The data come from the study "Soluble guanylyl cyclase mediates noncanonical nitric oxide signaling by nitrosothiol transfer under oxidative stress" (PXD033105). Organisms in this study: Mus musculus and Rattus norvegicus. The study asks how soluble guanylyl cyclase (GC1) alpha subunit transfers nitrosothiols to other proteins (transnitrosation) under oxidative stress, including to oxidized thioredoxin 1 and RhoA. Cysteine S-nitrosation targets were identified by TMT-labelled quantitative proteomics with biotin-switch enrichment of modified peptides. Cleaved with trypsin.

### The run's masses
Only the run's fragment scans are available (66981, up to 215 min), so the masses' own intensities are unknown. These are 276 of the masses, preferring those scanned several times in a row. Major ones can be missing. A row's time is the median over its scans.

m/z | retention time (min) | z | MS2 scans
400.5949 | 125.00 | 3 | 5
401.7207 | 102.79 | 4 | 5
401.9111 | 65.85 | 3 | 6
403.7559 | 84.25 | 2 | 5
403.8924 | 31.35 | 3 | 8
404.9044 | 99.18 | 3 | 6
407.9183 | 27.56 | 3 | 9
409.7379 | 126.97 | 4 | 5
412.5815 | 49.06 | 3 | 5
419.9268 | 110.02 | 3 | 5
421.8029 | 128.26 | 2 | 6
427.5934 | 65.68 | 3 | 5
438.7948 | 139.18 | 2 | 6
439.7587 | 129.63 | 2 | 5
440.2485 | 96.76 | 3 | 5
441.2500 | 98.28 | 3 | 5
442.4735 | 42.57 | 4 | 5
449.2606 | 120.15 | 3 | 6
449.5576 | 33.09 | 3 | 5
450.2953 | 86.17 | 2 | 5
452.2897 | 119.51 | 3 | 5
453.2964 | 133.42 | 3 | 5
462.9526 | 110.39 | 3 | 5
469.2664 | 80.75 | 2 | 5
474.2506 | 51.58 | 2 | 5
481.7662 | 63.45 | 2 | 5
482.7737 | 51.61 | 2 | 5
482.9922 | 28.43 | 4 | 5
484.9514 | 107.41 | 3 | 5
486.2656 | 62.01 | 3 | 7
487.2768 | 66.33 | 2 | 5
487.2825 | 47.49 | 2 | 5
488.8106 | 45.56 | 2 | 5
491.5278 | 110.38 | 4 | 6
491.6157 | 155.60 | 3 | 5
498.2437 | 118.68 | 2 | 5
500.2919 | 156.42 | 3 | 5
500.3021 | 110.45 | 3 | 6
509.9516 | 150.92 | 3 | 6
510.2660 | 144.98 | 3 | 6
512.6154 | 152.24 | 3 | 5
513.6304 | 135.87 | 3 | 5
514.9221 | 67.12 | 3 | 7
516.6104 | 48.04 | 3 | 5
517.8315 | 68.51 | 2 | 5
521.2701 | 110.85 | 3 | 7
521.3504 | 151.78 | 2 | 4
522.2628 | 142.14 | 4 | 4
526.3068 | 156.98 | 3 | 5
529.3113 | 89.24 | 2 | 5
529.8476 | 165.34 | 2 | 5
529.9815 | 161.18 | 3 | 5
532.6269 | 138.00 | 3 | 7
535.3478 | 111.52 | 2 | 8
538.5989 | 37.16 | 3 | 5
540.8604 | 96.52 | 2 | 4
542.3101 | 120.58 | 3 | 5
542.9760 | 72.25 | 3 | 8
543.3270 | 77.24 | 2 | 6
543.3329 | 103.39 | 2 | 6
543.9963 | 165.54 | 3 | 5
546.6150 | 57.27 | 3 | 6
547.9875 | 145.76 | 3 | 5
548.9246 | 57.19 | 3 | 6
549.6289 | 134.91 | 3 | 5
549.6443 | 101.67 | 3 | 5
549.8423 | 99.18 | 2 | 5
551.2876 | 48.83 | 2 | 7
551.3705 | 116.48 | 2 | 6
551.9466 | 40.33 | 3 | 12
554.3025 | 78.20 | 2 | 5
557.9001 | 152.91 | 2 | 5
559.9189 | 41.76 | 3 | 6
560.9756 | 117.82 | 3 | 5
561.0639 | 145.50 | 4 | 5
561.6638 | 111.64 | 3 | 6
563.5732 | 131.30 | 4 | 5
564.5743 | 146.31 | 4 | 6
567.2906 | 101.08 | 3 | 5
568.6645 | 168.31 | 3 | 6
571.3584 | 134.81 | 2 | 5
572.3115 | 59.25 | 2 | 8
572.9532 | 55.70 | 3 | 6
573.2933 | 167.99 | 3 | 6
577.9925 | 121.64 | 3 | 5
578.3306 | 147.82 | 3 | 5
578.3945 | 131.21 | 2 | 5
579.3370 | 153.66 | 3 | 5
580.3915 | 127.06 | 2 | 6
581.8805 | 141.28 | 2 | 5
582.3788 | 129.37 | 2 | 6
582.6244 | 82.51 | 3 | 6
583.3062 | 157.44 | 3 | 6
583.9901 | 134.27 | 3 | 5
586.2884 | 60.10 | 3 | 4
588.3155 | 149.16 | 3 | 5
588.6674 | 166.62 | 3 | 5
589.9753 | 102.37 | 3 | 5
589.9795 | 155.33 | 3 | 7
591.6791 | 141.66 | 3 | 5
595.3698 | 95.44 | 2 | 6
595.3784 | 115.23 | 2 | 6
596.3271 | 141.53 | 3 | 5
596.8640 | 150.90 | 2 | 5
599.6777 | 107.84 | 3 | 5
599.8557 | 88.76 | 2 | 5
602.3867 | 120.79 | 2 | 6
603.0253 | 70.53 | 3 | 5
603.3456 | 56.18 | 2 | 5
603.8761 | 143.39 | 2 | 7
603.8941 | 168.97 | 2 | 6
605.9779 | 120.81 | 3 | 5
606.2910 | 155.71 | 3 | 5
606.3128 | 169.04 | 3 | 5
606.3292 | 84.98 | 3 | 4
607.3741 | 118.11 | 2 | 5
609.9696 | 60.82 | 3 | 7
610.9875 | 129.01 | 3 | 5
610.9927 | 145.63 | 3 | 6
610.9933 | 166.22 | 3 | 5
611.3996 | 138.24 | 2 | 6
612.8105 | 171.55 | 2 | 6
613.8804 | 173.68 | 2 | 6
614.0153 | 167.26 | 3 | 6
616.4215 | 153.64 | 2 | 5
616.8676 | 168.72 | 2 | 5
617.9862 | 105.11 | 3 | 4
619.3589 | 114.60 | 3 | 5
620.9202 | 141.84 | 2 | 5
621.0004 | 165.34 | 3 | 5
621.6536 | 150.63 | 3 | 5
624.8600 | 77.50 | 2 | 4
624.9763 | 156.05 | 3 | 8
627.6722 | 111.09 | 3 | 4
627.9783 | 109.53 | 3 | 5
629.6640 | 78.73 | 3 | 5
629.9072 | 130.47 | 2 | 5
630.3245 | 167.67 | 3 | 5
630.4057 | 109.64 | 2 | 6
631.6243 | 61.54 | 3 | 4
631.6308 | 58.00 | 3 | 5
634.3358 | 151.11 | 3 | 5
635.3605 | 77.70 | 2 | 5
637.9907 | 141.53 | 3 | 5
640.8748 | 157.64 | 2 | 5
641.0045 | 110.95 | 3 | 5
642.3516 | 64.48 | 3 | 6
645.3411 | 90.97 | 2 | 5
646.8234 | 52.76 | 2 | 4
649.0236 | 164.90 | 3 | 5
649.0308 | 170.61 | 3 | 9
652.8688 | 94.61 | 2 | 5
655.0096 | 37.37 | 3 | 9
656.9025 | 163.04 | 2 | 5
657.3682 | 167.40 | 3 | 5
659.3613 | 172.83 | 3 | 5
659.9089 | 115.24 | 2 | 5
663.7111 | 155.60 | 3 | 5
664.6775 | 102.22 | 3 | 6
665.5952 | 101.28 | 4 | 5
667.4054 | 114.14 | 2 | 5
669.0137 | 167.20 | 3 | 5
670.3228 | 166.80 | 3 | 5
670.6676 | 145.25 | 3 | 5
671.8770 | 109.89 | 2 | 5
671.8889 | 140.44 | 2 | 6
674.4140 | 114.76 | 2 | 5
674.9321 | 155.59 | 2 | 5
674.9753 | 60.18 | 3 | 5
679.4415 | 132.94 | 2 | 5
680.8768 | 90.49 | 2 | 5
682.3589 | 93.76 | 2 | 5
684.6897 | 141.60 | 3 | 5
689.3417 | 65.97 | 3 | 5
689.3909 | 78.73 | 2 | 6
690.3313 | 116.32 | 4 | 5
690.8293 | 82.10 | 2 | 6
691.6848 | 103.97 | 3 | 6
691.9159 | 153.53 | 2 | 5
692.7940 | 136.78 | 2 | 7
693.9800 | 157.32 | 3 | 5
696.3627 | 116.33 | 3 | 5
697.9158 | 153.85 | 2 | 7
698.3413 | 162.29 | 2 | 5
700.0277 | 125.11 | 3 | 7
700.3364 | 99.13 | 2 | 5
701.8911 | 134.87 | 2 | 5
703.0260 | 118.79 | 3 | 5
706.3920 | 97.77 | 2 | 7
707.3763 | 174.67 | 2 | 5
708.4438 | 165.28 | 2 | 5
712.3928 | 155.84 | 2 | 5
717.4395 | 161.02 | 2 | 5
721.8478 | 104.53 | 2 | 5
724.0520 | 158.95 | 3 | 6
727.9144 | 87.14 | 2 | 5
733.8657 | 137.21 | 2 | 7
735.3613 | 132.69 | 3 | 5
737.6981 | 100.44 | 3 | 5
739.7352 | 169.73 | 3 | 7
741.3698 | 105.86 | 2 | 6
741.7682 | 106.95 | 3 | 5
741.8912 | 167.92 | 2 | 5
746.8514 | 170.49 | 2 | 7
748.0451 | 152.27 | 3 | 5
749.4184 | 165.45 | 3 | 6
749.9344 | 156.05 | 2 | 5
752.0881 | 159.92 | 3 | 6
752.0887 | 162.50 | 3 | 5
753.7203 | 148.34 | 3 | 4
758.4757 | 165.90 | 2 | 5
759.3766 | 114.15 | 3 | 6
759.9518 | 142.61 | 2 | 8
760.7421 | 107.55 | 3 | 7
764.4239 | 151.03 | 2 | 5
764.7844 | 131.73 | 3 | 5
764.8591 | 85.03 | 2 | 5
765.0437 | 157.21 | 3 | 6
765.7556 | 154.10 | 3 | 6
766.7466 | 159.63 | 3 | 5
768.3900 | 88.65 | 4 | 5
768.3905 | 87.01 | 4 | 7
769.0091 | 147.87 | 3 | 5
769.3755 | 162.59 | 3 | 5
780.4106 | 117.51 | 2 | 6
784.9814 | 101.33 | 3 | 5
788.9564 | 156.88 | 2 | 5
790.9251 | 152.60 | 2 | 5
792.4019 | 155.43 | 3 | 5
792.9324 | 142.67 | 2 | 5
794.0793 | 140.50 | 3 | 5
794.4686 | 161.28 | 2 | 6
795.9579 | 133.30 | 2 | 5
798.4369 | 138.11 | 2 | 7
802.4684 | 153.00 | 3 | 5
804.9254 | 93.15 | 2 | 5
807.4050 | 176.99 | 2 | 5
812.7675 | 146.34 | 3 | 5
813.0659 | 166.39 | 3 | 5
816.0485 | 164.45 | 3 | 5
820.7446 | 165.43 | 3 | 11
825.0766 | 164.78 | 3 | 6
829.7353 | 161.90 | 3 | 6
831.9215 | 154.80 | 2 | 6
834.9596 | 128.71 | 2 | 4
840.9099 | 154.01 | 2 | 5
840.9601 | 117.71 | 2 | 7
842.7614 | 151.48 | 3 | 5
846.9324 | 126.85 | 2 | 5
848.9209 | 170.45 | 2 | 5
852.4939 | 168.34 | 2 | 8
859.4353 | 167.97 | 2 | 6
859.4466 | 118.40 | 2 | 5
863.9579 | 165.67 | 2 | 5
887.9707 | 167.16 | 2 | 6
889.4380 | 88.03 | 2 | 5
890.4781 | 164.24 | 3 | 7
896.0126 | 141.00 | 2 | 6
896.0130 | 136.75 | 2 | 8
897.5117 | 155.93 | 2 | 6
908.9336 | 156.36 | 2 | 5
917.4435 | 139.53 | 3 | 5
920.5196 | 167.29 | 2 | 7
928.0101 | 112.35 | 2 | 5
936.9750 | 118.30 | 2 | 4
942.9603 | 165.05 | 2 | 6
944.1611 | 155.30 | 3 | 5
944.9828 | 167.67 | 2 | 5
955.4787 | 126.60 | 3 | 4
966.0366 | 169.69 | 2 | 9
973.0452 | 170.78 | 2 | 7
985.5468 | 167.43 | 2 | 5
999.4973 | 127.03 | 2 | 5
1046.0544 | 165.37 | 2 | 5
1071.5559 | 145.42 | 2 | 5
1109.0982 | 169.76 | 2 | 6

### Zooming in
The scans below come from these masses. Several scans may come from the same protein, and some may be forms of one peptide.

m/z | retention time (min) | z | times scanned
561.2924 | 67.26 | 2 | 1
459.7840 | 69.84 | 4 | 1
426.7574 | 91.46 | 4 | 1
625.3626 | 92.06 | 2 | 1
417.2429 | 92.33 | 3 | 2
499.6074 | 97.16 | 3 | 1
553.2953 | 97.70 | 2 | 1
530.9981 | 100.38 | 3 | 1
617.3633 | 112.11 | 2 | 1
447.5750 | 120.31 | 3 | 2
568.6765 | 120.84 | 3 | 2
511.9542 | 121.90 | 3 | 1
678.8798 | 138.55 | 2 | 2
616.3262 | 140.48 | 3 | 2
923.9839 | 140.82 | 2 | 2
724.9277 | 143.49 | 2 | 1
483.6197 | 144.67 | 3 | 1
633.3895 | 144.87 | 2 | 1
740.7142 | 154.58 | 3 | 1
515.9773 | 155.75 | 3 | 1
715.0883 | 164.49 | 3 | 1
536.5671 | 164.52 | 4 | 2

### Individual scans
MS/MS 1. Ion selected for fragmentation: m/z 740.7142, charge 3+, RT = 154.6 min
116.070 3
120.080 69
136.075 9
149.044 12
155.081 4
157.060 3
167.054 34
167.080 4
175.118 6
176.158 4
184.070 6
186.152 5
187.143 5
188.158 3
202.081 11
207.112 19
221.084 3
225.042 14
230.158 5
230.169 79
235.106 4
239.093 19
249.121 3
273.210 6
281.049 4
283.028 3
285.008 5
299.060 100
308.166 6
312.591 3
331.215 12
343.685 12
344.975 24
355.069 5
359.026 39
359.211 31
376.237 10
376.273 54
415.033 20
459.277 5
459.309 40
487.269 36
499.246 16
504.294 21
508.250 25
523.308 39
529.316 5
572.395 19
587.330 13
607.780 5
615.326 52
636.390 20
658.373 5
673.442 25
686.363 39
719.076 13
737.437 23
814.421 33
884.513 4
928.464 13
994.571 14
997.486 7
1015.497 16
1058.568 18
Explained peaks: imm. F = 120.08, int NS-18 = 184.07, int NS = 202.08, int SF-28 = 207.11, tag ion = 230.17, int SF = 235.11, int FT = 249.12, a1 = 331.22, b1 = 359.21, y1 = 376.27, a2 = 459.28, y2-64 = 459.31, b2 = 487.27, y2 = 523.31, y3-64 = 572.40, a3 = 587.33, b3 = 615.33, y3 = 636.39, y4-64 = 673.44, b4 = 686.36, y4 = 737.44, b5 = 814.42, y5 = 884.51, b6 = 928.46, y7-64 = 994.57, b7-18 = 997.49, b7 = 1015.50, y7 = 1058.57
Peptide matches:
1. [TMT6plex]-EQQAQNSFSSFTLM[Oxidation]K[TMT6plex]: 99%
Source protein: N-acetyl-D-glucosamine kinase (Nagk, P81799, Rattus norvegicus)

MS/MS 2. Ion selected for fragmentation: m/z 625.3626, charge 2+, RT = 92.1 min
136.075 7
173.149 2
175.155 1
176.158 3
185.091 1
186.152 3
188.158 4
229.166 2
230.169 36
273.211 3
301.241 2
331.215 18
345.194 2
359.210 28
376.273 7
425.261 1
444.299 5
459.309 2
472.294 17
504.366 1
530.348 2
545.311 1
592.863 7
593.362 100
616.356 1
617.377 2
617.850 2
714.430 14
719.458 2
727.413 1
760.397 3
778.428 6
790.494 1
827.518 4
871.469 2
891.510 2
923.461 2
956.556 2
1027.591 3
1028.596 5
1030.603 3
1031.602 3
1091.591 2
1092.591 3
Explained peaks: tag ion = 230.17, a1 = 331.22, b1 = 359.21, y1 = 376.27, a2 = 444.30, y2-64 = 459.31, b2 = 472.29, y3-64 = 530.35, precursor-64^2 = 593.36, precursor-18^2 = 616.36, y4-64 = 617.38, y5-64 = 714.43, b5 = 727.41, y5 = 778.43, y6-64 = 827.52, y6 = 891.51
Peptide matches:
1. [TMT6plex]-ELPSAM[Oxidation]K[TMT6plex]: 98%
Source protein: Annexin A2 (Anxa2, Q07936, Rattus norvegicus)

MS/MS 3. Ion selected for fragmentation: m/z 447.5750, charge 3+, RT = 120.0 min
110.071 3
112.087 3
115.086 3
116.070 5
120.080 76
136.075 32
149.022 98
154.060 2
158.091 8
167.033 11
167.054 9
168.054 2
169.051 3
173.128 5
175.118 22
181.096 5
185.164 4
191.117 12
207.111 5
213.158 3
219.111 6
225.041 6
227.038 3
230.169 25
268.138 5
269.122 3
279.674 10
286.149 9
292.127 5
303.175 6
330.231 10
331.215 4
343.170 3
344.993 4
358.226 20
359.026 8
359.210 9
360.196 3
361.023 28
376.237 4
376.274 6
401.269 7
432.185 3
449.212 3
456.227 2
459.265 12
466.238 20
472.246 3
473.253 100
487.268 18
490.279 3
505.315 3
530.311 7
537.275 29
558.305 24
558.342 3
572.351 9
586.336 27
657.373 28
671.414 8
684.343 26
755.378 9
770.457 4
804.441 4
Explained peaks: imm. R-17 = 112.09, imm. F = 120.08, imm. Y = 136.08, y1-17 = 158.09, y1 = 175.12, int AF-28 = 191.12, int AF = 219.11, tag ion = 230.17, y2-17 = 286.15, int YQ = 292.13, y2 = 303.18, a1 = 330.23, b1 = 358.23, y3-17 = 449.21, b2-17 = 456.23, y3 = 466.24, b2 = 473.25, y4 = 537.28, a3 = 558.34, b3 = 586.34, b4 = 657.37, y5 = 684.34, y6 = 755.38, b5 = 804.44
Peptide matches:
1. [TMT6plex]-QDIAFAYQR: 99%
Source protein: Annexin A2 (Anxa2, Q07936, Rattus norvegicus)

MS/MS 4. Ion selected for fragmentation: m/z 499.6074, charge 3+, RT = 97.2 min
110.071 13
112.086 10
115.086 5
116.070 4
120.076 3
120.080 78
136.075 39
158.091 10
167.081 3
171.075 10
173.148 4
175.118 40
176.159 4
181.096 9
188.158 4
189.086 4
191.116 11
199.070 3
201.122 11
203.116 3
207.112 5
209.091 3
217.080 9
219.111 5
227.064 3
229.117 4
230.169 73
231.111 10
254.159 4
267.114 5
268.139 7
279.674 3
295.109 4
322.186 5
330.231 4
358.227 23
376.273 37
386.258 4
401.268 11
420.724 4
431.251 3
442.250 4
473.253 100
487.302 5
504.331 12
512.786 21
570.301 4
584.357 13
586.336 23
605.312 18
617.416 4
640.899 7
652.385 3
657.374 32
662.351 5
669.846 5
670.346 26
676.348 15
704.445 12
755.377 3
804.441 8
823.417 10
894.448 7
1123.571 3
Relative to scan 3, the neutral mass is about 156.10 Da heavier. Shared peaks include that scan's b1, b2, b3, b4, b5 and y1.
Explained peaks: imm. R-17 = 112.09, imm. F = 120.08, imm. Y = 136.08, y1-17 = 158.09, y1 = 175.12, int AF-28 = 191.12, int DI-28 = 201.12, int AF = 219.11, int DI = 229.12, tag ion = 230.17, a1 = 330.23, b1 = 358.23, y6^2 = 420.72, y3-17 = 442.25, b2 = 473.25, y8^2 = 512.79, y9^2 = 570.30, b3 = 586.34, y4-17 = 605.31, b4 = 657.37, y5-17 = 676.35, b5 = 804.44, y6-17 = 823.42, y7-17 = 894.45
Peptide matches:
1. [TMT6plex]-QDIAFAYQRR: 99%
Source protein: Annexin A2 (Anxa2, Q07936, Rattus norvegicus)

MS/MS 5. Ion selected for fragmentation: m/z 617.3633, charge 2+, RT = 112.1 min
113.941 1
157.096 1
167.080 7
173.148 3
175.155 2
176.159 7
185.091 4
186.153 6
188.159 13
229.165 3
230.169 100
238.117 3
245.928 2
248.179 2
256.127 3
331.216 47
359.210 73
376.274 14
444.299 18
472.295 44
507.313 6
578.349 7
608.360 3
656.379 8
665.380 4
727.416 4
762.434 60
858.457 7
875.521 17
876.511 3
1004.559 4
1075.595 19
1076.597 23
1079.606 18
Against scan 2, the neutral mass is about 16.00 Da lighter. Shared peaks include scan 2's b1, b2, b5 and y1. Shifted by that mass: scan 2's y5 to 762.43, y6 to 875.52.
Explained peaks: int PS-28 = 157.10, int PS-18 = 167.08, int PS = 185.09, tag ion = 230.17, int PSA-18 = 238.12, int PSA = 256.13, a1 = 331.22, b1 = 359.21, y1 = 376.27, a2 = 444.30, b2 = 472.30, y2 = 507.31, y3 = 578.35, precursor-18^2 = 608.36, b4 = 656.38, y4 = 665.38, b5 = 727.42, y5 = 762.43, b6 = 858.46, y6 = 875.52
Peptide matches:
1. [TMT6plex]-ELPSAMK[TMT6plex]: 99%
Source protein: Annexin A2 (Anxa2, Q07936, Rattus norvegicus)

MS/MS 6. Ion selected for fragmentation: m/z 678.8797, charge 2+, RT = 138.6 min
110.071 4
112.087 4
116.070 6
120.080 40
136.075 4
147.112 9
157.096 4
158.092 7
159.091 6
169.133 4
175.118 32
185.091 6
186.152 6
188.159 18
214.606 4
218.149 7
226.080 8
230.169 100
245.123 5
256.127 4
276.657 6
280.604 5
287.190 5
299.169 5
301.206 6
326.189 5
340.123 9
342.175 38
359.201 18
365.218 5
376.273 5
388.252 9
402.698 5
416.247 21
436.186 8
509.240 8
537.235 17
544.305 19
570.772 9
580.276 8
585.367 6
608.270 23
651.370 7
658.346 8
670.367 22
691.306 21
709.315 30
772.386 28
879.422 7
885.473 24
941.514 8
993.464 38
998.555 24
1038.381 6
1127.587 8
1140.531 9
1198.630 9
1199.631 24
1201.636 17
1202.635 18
Explained peaks: imm. R-17 = 112.09, y1-17 = 158.09, imm. W = 159.09, y1 = 175.12, tag ion = 230.17, y2-17 = 245.12, y3-17 = 342.18, y3 = 359.20, a1 = 388.25, b1 = 416.25, b2 = 544.31, y5 = 585.37, b3 = 658.35, precursor-17^2 = 670.37, b4 = 772.39, b5 = 885.47, y8 = 941.51, b6 = 998.56
Peptide matches:
1. [TMT6plex]-WQNNLLPSR: 99%
Source protein: Small ribosomal subunit protein uS8 (Rps15a, P62246, Rattus norvegicus)

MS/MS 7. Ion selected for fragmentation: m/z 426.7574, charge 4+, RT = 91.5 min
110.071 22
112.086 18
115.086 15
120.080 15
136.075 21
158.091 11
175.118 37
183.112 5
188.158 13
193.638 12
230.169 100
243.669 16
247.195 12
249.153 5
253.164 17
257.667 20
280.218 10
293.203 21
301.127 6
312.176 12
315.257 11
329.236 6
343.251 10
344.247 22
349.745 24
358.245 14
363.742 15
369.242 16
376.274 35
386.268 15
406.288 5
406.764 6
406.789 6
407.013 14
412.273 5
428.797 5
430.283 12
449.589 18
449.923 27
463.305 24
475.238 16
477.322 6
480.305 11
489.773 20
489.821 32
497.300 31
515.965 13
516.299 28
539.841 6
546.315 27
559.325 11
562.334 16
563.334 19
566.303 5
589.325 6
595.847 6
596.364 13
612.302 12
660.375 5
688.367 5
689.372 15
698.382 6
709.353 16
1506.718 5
Explained peaks: imm. R-17 = 112.09, b1^2 = 193.64, tag ion = 230.17, b2-17^2 = 249.15, b2^2 = 257.67, b4^2 = 363.74, y1 = 376.27, b1 = 386.27, y2 = 463.31, y6^2 = 489.77, b6-17^2 = 489.82, b2-17 = 497.30, y7^2 = 546.32, y8^2 = 595.85, b3-17 = 596.36, y3 = 612.30, y4 = 709.35
Peptide matches:
1. [TMT6plex]-RQVLIRPC[Methylthio]SK[TMT6plex]: 99%
Source protein: Small ribosomal subunit protein uS8 (Rps15a, P62246, Rattus norvegicus)

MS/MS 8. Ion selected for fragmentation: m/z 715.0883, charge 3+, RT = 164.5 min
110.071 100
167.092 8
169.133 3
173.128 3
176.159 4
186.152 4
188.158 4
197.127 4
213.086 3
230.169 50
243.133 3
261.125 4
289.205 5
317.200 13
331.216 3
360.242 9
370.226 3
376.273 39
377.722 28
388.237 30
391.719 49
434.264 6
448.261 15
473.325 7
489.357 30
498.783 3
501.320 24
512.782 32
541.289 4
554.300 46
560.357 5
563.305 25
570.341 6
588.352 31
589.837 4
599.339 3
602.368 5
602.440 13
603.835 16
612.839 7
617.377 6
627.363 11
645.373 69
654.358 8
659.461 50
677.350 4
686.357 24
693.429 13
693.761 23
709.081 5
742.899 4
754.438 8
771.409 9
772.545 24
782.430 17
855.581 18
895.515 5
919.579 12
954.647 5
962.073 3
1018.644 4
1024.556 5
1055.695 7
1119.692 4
Explained peaks: imm. H = 110.07, tag ion = 230.17, int LE = 243.13, int M[Oxidation]L = 261.13, a1 = 289.21, b1 = 317.20, a2 = 360.24, b2-18 = 370.23, y1 = 376.27, b2 = 388.24, b6^2 = 391.72, b7^2 = 448.26, a3 = 473.33, y2 = 489.36, b3 = 501.32, b8^2 = 512.78, b9-18^2 = 554.30, y8^2 = 560.36, b9^2 = 563.31, b4-18 = 570.34, b4 = 588.35, y3 = 602.44, b10-18^2 = 603.84, b10^2 = 612.84, a5 = 617.38, b5-18 = 627.36, b5 = 645.37, y4 = 659.46, b11-18^2 = 677.35, b11^2 = 686.36, precursor-18^3 = 709.08, b12^2 = 742.90, a6 = 754.44, b13^2 = 771.41, y5 = 772.55, b6 = 782.43, y6-64 = 855.58, b7 = 895.52, y6 = 919.58, y7-64 = 954.65, y7 = 1018.64, b8 = 1024.56, y8-64 = 1055.70, y8 = 1119.69
Peptide matches:
1. [TMT6plex]-SALSGHLETVM[Oxidation]LGLLK[TMT6plex]: 99%
Source protein: Annexin A2 (Anxa2, Q07936, Rattus norvegicus)

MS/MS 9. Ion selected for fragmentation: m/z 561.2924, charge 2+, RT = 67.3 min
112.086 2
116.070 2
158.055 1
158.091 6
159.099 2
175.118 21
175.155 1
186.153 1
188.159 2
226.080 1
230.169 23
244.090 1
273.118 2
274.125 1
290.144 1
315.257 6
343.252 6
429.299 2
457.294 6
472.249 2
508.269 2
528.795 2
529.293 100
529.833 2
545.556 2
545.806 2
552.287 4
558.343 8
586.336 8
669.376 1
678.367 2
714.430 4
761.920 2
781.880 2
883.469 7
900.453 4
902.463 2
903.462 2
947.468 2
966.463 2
Explained peaks: imm. R-17 = 112.09, y1-17 = 158.09, y1 = 175.12, tag ion = 230.17, y2-17 = 273.12, y2 = 290.14, a1 = 315.26, b1 = 343.25, a2 = 429.30, b2 = 457.29, y4-64 = 472.25, precursor-64^2 = 529.29, precursor-18^2 = 552.29, a3 = 558.34, b3 = 586.34, b4-64 = 669.38, b6-64 = 883.47, b6 = 947.47
Peptide matches:
1. [TMT6plex]-INEM[Oxidation]VDR: 98%
Source protein: N-acetyl-D-glucosamine kinase (Nagk, P81799, Rattus norvegicus)

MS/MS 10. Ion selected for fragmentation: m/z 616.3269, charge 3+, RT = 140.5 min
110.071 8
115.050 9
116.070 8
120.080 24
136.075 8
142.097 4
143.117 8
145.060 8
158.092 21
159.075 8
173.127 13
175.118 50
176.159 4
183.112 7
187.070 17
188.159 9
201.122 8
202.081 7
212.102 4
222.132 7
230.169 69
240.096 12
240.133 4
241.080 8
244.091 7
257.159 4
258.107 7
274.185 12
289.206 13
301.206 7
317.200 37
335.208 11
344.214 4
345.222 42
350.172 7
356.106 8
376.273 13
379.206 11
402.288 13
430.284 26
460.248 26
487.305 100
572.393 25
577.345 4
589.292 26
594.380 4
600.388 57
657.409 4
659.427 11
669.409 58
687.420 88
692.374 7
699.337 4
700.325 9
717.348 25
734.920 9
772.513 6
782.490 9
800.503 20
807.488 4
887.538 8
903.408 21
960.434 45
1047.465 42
Explained peaks: int GG = 115.05, int SG = 145.06, y1-17 = 158.09, int GE-28 = 159.08, int LS-28 = 173.13, y1 = 175.12, int LS-18 = 183.11, int GE = 187.07, int LS = 201.12, int SGG = 202.08, tag ion = 230.17, int EQ-18 = 240.10, int GGE = 244.09, y2-17 = 257.16, int EQ = 258.11, y2 = 274.19, a1 = 289.21, b1 = 317.20, y3 = 345.22, y6-18^2 = 350.17, a2 = 402.29, b2 = 430.28, y4 = 460.25, b3 = 487.31, a4 = 572.39, y5 = 589.29, b4 = 600.39, a5 = 659.43, b5-18 = 669.41, b5 = 687.42, y6-18 = 699.34, y6-17 = 700.33, y6 = 717.35, a6 = 772.51, b6-18 = 782.49, b6 = 800.50, b7 = 887.54, y8 = 903.41, y9 = 960.43, y10 = 1047.47
Peptide matches:
1. [TMT6plex]-SLGLSLSGGEQEDAVR: 99%
Source protein: N-acetyl-D-glucosamine kinase (Nagk, P81799, Rattus norvegicus)

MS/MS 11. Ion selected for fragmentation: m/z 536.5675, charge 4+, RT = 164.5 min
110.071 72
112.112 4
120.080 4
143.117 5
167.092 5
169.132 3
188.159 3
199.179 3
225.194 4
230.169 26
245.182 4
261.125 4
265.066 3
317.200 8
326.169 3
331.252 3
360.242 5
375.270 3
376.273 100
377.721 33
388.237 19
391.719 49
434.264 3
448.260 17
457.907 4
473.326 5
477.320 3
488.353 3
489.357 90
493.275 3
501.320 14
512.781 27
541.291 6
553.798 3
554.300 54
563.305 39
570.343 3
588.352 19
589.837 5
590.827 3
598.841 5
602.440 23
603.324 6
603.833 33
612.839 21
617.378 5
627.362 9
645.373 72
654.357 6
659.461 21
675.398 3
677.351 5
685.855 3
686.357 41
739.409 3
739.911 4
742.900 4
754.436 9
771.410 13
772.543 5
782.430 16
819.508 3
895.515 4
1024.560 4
Same neutral mass as scan 8, at another charge and at about the same time. The peaks in common include scan 8's b11^2, b12^2, b13^2, y1, y2, y3, y4 and y5.
Explained peaks: imm. H = 110.07, tag ion = 230.17, y2^2 = 245.18, int M[Oxidation]L = 261.13, b1 = 317.20, a2 = 360.24, y1 = 376.27, b2 = 388.24, b6^2 = 391.72, b7^2 = 448.26, a3 = 473.33, y2 = 489.36, b3 = 501.32, b8^2 = 512.78, b9-18^2 = 554.30, b9^2 = 563.31, b4-18 = 570.34, b4 = 588.35, y3 = 602.44, b10-18^2 = 603.83, b10^2 = 612.84, a5 = 617.38, b5-18 = 627.36, b5 = 645.37, y4 = 659.46, b11-18^2 = 677.35, b11^2 = 686.36, b12^2 = 742.90, a6 = 754.44, b13^2 = 771.41, y5 = 772.54, b6 = 782.43, b7 = 895.52, b8 = 1024.56
Peptide matches:
1. [TMT6plex]-SALSGHLETVM[Oxidation]LGLLK[TMT6plex]: 99%
Source protein: Annexin A2 (Anxa2, Q07936, Rattus norvegicus)

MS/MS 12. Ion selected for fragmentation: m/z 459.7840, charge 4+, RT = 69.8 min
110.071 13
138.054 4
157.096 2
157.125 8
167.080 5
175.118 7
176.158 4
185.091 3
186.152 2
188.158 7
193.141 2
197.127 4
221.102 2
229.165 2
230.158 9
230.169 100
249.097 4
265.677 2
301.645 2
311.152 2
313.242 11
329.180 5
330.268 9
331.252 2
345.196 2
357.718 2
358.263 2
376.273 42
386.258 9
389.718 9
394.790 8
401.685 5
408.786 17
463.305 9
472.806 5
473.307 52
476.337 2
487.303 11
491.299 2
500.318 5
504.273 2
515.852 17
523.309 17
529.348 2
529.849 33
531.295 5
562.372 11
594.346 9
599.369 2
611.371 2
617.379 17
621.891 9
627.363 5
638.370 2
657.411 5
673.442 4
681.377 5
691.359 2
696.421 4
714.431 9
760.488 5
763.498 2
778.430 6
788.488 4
Explained peaks: b2^2 = 230.16, tag ion = 230.17, y5-64^2 = 357.72, y1-18 = 358.26, y1 = 376.27, y5^2 = 389.72, b3^2 = 408.79, b4^2 = 473.31, y2 = 523.31, b5^2 = 529.85, y3 = 594.35, y4-64 = 617.38, b7^2 = 621.89, b8^2 = 657.41, y4 = 681.38, y5-64 = 714.43, y5 = 778.43
Peptide matches:
1. TK[TMT6plex]K[TMT6plex]ELPSAM[Oxidation]K[TMT6plex]: 99%
Source protein: Annexin A2 (Anxa2, Q07936, Rattus norvegicus)

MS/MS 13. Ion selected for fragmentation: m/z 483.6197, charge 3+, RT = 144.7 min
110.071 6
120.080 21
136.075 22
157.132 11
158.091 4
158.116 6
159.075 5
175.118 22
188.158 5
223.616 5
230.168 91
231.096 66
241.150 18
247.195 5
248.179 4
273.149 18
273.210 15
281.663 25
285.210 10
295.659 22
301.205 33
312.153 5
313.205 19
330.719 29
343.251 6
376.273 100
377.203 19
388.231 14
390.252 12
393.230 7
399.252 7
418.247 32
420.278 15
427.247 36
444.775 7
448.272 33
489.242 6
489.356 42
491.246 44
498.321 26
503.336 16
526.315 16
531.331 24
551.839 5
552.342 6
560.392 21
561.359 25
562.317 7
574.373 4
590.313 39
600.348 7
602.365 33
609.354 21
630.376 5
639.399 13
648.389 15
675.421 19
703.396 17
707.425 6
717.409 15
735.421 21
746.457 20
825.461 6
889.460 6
Explained peaks: tag ion = 230.17, y1 = 376.27, b1 = 377.20, b2-64 = 427.25, y2 = 489.36, b2 = 491.25, b3-64 = 526.32, y3 = 560.39, a3 = 562.32, b3 = 590.31, b4-64 = 639.40, y4 = 675.42, b4 = 703.40, y5 = 746.46, b6-64 = 825.46, b6 = 889.46
Peptide matches:
1. [TMT6plex]-M[Oxidation]NVLADALK[TMT6plex]: 99%
Source protein: Small ribosomal subunit protein uS8 (Rps15a, P62246, Rattus norvegicus)

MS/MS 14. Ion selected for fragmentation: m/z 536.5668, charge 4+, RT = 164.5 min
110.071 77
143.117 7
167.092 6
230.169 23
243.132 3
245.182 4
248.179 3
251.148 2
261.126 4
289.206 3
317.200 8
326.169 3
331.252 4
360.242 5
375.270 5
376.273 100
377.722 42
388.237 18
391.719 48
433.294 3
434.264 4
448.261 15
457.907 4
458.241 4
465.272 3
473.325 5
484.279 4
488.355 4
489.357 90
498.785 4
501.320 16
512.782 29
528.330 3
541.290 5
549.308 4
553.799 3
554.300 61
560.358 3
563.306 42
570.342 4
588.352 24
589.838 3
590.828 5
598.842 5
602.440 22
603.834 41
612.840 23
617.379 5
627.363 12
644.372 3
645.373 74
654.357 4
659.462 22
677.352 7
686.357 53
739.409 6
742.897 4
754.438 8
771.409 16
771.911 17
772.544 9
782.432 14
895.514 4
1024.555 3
Same precursor as scan 11 and at about the same time. Recurring here: scan 11's b12^2, b13^2, y1, y2, y2^2, y3, y4 and y5.
Explained peaks: imm. H = 110.07, tag ion = 230.17, int LE = 243.13, y2^2 = 245.18, int HL = 251.15, int M[Oxidation]L = 261.13, a1 = 289.21, b1 = 317.20, a2 = 360.24, y1 = 376.27, b2 = 388.24, b6^2 = 391.72, b7^2 = 448.26, a3 = 473.33, y2 = 489.36, b3 = 501.32, b8^2 = 512.78, b9-18^2 = 554.30, a4 = 560.36, b9^2 = 563.31, b4-18 = 570.34, b4 = 588.35, y3 = 602.44, b10-18^2 = 603.83, b10^2 = 612.84, a5 = 617.38, b5-18 = 627.36, b5 = 645.37, y4 = 659.46, b11-18^2 = 677.35, b11^2 = 686.36, b12^2 = 742.90, a6 = 754.44, b13^2 = 771.41, b13^2 isotope = 771.91, y5 = 772.54, b6 = 782.43, b7 = 895.51, b8 = 1024.56
Peptide matches:
1. [TMT6plex]-SALSGHLETVM[Oxidation]LGLLK[TMT6plex]: 99%
Source protein: Annexin A2 (Anxa2, Q07936, Rattus norvegicus)

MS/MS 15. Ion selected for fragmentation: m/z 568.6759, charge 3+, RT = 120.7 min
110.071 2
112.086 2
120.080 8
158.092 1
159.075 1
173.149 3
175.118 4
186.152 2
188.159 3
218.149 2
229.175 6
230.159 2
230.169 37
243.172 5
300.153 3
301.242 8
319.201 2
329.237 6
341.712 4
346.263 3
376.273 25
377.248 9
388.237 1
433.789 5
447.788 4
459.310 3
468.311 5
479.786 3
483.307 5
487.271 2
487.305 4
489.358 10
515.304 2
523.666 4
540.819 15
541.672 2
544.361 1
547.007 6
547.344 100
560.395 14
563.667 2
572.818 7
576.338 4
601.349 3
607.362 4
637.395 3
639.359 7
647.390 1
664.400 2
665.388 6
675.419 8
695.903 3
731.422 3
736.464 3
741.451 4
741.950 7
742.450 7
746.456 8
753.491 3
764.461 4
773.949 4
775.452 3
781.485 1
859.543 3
Relative to scan 13, the neutral mass is about 255.17 Da heavier. Recurring here: that scan's y1, y2, y3, y4 and y5.
Explained peaks: imm. R-17 = 112.09, tag ion = 230.17, b2^2 = 243.17, int LAD = 300.15, a1 = 301.24, b1 = 329.24, y1 = 376.27, b2-17 = 468.31, b6^2 = 479.79, y2 = 489.36, b7^2 = 515.30, precursor-64^3 = 547.34, y3 = 560.40, b8^2 = 572.82, y4 = 675.42, y5 = 746.46, b5-64 = 781.49, y6 = 859.54
Peptide matches:
1. [TMT6plex]-VRM[Oxidation]NVLADALK[TMT6plex]: 99%
Source protein: Small ribosomal subunit protein uS8 (Rps15a, P62246, Rattus norvegicus)

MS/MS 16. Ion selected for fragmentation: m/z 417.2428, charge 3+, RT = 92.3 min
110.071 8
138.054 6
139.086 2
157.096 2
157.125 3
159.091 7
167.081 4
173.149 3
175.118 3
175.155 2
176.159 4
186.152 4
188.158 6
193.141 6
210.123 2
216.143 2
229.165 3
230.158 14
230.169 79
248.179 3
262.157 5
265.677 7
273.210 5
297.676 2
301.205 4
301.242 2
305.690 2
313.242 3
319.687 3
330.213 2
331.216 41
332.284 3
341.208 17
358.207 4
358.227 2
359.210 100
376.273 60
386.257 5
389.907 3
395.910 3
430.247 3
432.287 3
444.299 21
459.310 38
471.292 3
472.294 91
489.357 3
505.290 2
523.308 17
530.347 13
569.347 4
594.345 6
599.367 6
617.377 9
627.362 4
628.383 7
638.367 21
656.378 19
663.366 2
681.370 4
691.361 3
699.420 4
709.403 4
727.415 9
Same neutral mass as scan 2, at another charge and at about the same time. Shared peaks include scan 2's b1, b2, b5 and y1.
Explained peaks: y2-64^2 = 230.16, tag ion = 230.17, y2^2 = 262.16, y3-64^2 = 265.68, y3^2 = 297.68, a1 = 331.22, b1 = 359.21, y1 = 376.27, precursor-64^3 = 395.91, a2 = 444.30, y2-64 = 459.31, b2 = 472.29, y2 = 523.31, y3-64 = 530.35, b3 = 569.35, y3 = 594.35, y4-64 = 617.38, a4 = 628.38, b4-18 = 638.37, b4 = 656.38, y4-18 = 663.37, y4 = 681.37, a5 = 699.42, b5-18 = 709.40, b5 = 727.42
Peptide matches:
1. [TMT6plex]-ELPSAM[Oxidation]K[TMT6plex]: 99%
Source protein: Annexin A2 (Anxa2, Q07936, Rattus norvegicus)

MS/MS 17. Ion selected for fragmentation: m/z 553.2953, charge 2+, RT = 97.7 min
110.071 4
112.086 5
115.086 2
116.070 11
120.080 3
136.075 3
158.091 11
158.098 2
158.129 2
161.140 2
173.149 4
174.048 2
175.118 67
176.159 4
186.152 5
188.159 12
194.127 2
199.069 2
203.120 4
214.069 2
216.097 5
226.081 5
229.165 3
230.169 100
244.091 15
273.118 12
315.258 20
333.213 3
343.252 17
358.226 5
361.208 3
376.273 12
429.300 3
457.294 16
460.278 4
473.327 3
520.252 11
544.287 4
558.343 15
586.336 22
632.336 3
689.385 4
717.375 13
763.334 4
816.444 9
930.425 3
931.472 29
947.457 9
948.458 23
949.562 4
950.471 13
Against scan 9, this peptide measures about 15.99 Da lighter. Recurring here: scan 9's b1, b2, b3 and y1. Moved by the same mass: that scan's b6 to 931.47.
Explained peaks: imm. R-17 = 112.09, y1-17 = 158.09, y1 = 175.12, int NE-28 = 216.10, int NE-18 = 226.08, tag ion = 230.17, int NE = 244.09, y2-17 = 273.12, a1 = 315.26, b1 = 343.25, a2 = 429.30, b2 = 457.29, y4 = 520.25, precursor-18^2 = 544.29, a3 = 558.34, b3 = 586.34, a4 = 689.39, b4 = 717.38, y6 = 763.33, b5 = 816.44, b6 = 931.47
Peptide matches:
1. [TMT6plex]-INEMVDR: 99%
Source protein: N-acetyl-D-glucosamine kinase (Nagk, P81799, Rattus norvegicus)

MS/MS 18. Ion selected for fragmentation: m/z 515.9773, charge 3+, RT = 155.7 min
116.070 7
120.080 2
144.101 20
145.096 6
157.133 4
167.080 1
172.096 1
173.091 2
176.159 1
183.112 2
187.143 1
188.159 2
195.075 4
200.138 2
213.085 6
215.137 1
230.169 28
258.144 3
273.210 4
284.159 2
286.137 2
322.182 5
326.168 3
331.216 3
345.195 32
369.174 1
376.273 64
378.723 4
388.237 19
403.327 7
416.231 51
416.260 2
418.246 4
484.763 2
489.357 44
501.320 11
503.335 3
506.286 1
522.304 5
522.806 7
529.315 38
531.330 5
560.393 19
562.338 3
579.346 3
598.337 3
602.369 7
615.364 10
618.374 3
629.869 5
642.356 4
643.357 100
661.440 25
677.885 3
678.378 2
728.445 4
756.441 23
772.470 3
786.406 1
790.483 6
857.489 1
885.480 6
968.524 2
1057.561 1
Explained peaks: int TA-28 = 145.10, int TA = 173.09, tag ion = 230.17, b1 = 345.20, y1 = 376.27, a2 = 388.24, b2 = 416.23, y2 = 489.36, a3 = 501.32, b3 = 529.32, y3 = 560.39, a4 = 615.36, b4 = 643.36, y4 = 661.44, a5 = 728.45, b5 = 756.44, y5-18 = 772.47, y5 = 790.48, a6 = 857.49, b6 = 885.48, b7-18 = 968.52, b8 = 1057.56
Peptide matches:
1. [TMT6plex]-DALNIETAIK[TMT6plex]: 99%
Source protein: Annexin A2 (Anxa2, Q07936, Rattus norvegicus)

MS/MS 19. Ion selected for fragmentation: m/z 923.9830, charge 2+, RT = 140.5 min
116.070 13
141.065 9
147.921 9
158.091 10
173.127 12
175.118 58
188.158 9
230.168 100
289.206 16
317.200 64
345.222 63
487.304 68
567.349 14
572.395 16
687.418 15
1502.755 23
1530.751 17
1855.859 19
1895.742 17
The same neutral mass as scan 10, at another charge and at about the same time. The peaks in common include scan 10's b1, b3, b5, y1 and y3.
Explained peaks: y1-17 = 158.09, y1 = 175.12, tag ion = 230.17, a1 = 289.21, b1 = 317.20, y3 = 345.22, b3 = 487.30, b5 = 687.42, y15 = 1530.75
Peptide matches:
1. [TMT6plex]-SLGLSLSGGEQEDAVR: 90%
Source protein: N-acetyl-D-glucosamine kinase (Nagk, P81799, Rattus norvegicus)

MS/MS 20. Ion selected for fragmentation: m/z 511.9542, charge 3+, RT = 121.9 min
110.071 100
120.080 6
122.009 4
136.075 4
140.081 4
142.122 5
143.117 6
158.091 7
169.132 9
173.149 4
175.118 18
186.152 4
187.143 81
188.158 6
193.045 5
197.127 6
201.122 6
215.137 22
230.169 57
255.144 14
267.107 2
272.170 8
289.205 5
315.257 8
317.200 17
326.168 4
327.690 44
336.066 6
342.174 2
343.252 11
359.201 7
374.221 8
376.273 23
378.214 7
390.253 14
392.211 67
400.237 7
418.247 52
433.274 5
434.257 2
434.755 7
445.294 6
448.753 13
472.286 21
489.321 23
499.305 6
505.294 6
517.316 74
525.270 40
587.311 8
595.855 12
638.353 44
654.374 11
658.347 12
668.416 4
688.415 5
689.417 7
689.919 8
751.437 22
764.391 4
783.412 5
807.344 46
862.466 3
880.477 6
Explained peaks: imm. H = 110.07, int TV = 201.12, tag ion = 230.17, int HE = 267.11, a1 = 289.21, b1 = 317.20, b4^2 = 327.69, y1 = 376.27, a2 = 390.25, b5^2 = 392.21, b2-18 = 400.24, b2 = 418.25, b6^2 = 448.75, a3 = 489.32, b3-18 = 499.31, b7^2 = 505.29, b3 = 517.32, y2 = 525.27, y3 = 638.35, b4 = 654.37, y4 = 751.44, b5 = 783.41, y5-18 = 862.47, y5 = 880.48
Peptide matches:
1. [TMT6plex]-STVHEILC[Methylthio]K[TMT6plex]: 99%
Source protein: Annexin A2 (Anxa2, Q07936, Rattus norvegicus)

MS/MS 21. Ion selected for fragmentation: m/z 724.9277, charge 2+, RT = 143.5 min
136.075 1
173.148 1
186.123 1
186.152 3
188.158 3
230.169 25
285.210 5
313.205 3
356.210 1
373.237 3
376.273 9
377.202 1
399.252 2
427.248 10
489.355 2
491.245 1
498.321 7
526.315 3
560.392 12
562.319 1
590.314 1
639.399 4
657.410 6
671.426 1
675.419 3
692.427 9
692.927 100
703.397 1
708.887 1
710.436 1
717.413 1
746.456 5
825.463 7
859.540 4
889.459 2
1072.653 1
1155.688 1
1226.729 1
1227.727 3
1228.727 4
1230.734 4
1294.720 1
The same neutral mass as scan 13, at another charge. The peaks in common include scan 13's b3, b4, b6, y1, y2, y3, y4 and y5.
Explained peaks: tag ion = 230.17, y1 = 376.27, b1 = 377.20, b2-64 = 427.25, y2 = 489.36, b2 = 491.25, b3-64 = 526.32, y3 = 560.39, a3 = 562.32, b3 = 590.31, b4-64 = 639.40, y4-18 = 657.41, y4 = 675.42, precursor-64^2 = 692.93, b4 = 703.40, b5-64 = 710.44, y5 = 746.46, b6-64 = 825.46, y6 = 859.54, b6 = 889.46, y8 = 1072.65
Peptide matches:
1. [TMT6plex]-M[Oxidation]NVLADALK[TMT6plex]: 99%
Source protein: Small ribosomal subunit protein uS8 (Rps15a, P62246, Rattus norvegicus)

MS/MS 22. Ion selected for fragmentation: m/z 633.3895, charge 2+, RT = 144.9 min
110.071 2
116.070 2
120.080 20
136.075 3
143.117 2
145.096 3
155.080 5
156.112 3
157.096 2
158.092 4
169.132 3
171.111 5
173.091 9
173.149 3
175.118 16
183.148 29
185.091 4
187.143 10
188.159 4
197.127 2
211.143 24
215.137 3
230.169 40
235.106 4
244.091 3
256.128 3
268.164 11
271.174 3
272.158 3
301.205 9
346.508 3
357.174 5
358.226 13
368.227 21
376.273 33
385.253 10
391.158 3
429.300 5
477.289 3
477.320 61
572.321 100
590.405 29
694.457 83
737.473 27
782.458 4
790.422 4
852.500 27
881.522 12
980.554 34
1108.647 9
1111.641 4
Explained peaks: y1-17 = 158.09, y1 = 175.12, tag ion = 230.17, y2-17 = 271.17, b1 = 301.21, b2 = 358.23, y3-17 = 368.23, y3 = 385.25, a3 = 429.30, b4 = 572.32, y6 = 694.46, b6 = 782.46, b7 = 881.52
Peptide matches:
1. [TMT6plex]-AGVDPLVPLR: 99%
Source protein: N-acetyl-D-glucosamine kinase (Nagk, P81799, Rattus norvegicus)

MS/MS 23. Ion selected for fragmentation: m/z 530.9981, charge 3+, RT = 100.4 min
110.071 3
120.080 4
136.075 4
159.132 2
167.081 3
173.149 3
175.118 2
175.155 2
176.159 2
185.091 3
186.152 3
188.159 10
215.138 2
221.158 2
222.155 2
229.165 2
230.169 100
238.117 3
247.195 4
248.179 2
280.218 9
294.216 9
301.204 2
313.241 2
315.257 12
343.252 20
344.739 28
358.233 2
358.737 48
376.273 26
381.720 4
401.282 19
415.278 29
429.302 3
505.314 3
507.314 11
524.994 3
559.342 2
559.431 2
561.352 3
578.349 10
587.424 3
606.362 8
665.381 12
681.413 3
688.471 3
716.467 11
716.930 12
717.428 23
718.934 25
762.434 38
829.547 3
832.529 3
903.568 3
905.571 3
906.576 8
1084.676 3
Against scan 5, this peptide measures about 357.26 Da heavier. The peaks in common include scan 5's y1, y2, y3, y4 and y5. Shifted by that mass: that scan's b1 to 716.47 (b2 here), b2 to 829.55 (b3 here), b5 to 1084.68 (b6 here).
Explained peaks: tag ion = 230.17, b1^2 = 294.22, b2^2 = 358.74, y1 = 376.27, y5^2 = 381.72, b3^2 = 415.28, y2 = 507.31, precursor-18^3 = 524.99, a1 = 559.43, y3 = 578.35, b1 = 587.42, y4 = 665.38, a2 = 688.47, b2 = 716.47, y5 = 762.43, b3 = 829.55, b6 = 1084.68
Peptide matches:
1. [TMT6plex]-K[TMT6plex]ELPSAMK[TMT6plex]: 99%
Source protein: Annexin A2 (Anxa2, Q07936, Rattus norvegicus)

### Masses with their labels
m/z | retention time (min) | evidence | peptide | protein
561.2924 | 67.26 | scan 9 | [TMT6plex]-INEM[Oxidation]VDR | Nagk
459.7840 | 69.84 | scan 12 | TK[TMT6plex]K[TMT6plex]ELPSAM[Oxidation]K[TMT6plex] | Anxa2
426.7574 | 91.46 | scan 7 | [TMT6plex]-RQVLIRPC[Methylthio]SK[TMT6plex] | Rps15a
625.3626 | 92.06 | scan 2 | [TMT6plex]-ELPSAM[Oxidation]K[TMT6plex] | Anxa2
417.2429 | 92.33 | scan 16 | [TMT6plex]-ELPSAM[Oxidation]K[TMT6plex] | Anxa2
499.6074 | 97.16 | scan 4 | [TMT6plex]-QDIAFAYQRR | Anxa2
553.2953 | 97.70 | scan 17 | [TMT6plex]-INEMVDR | Nagk
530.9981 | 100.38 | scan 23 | [TMT6plex]-K[TMT6plex]ELPSAMK[TMT6plex] | Anxa2
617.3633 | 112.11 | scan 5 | [TMT6plex]-ELPSAMK[TMT6plex] | Anxa2
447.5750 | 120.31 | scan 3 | [TMT6plex]-QDIAFAYQR | Anxa2
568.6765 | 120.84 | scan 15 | [TMT6plex]-VRM[Oxidation]NVLADALK[TMT6plex] | Rps15a
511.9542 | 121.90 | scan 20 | [TMT6plex]-STVHEILC[Methylthio]K[TMT6plex] | Anxa2
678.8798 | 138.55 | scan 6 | [TMT6plex]-WQNNLLPSR | Rps15a
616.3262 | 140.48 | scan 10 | [TMT6plex]-SLGLSLSGGEQEDAVR | Nagk
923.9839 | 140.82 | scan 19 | [TMT6plex]-SLGLSLSGGEQEDAVR | Nagk
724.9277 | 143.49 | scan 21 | [TMT6plex]-M[Oxidation]NVLADALK[TMT6plex] | Rps15a
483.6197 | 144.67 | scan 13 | [TMT6plex]-M[Oxidation]NVLADALK[TMT6plex] | Rps15a
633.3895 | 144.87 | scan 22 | [TMT6plex]-AGVDPLVPLR | Nagk
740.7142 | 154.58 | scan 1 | [TMT6plex]-EQQAQNSFSSFTLM[Oxidation]K[TMT6plex] | Nagk
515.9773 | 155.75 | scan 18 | [TMT6plex]-DALNIETAIK[TMT6plex] | Anxa2
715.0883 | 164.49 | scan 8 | [TMT6plex]-SALSGHLETVM[Oxidation]LGLLK[TMT6plex] | Anxa2
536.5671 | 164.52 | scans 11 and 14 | [TMT6plex]-SALSGHLETVM[Oxidation]LGLLK[TMT6plex] | Anxa2

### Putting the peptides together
- Scans 1, 9, 10, 17, 19 and 22: 4 peptides of N-acetyl-D-glucosamine kinase (Nagk, P81799, Rattus norvegicus). These scans cover residues 49-55, 60-85 and 292-306 of its 343 residues.
- Scans 2, 3, 4, 5, 8, 11, 12, 14, 16, 18, 20 and 23: 8 peptides of Annexin A2 (Anxa2, Q07936, Rattus norvegicus). These scans cover residues 2-10, 38-47 and 69-104 of its 339 residues.
- Scans 6, 7, 13, 15 and 21: 4 peptides of Small ribosomal subunit protein uS8 (Rps15a, P62246, Rattus norvegicus). These scans cover residues 2-12, 23-32 and 89-97 of its 130 residues.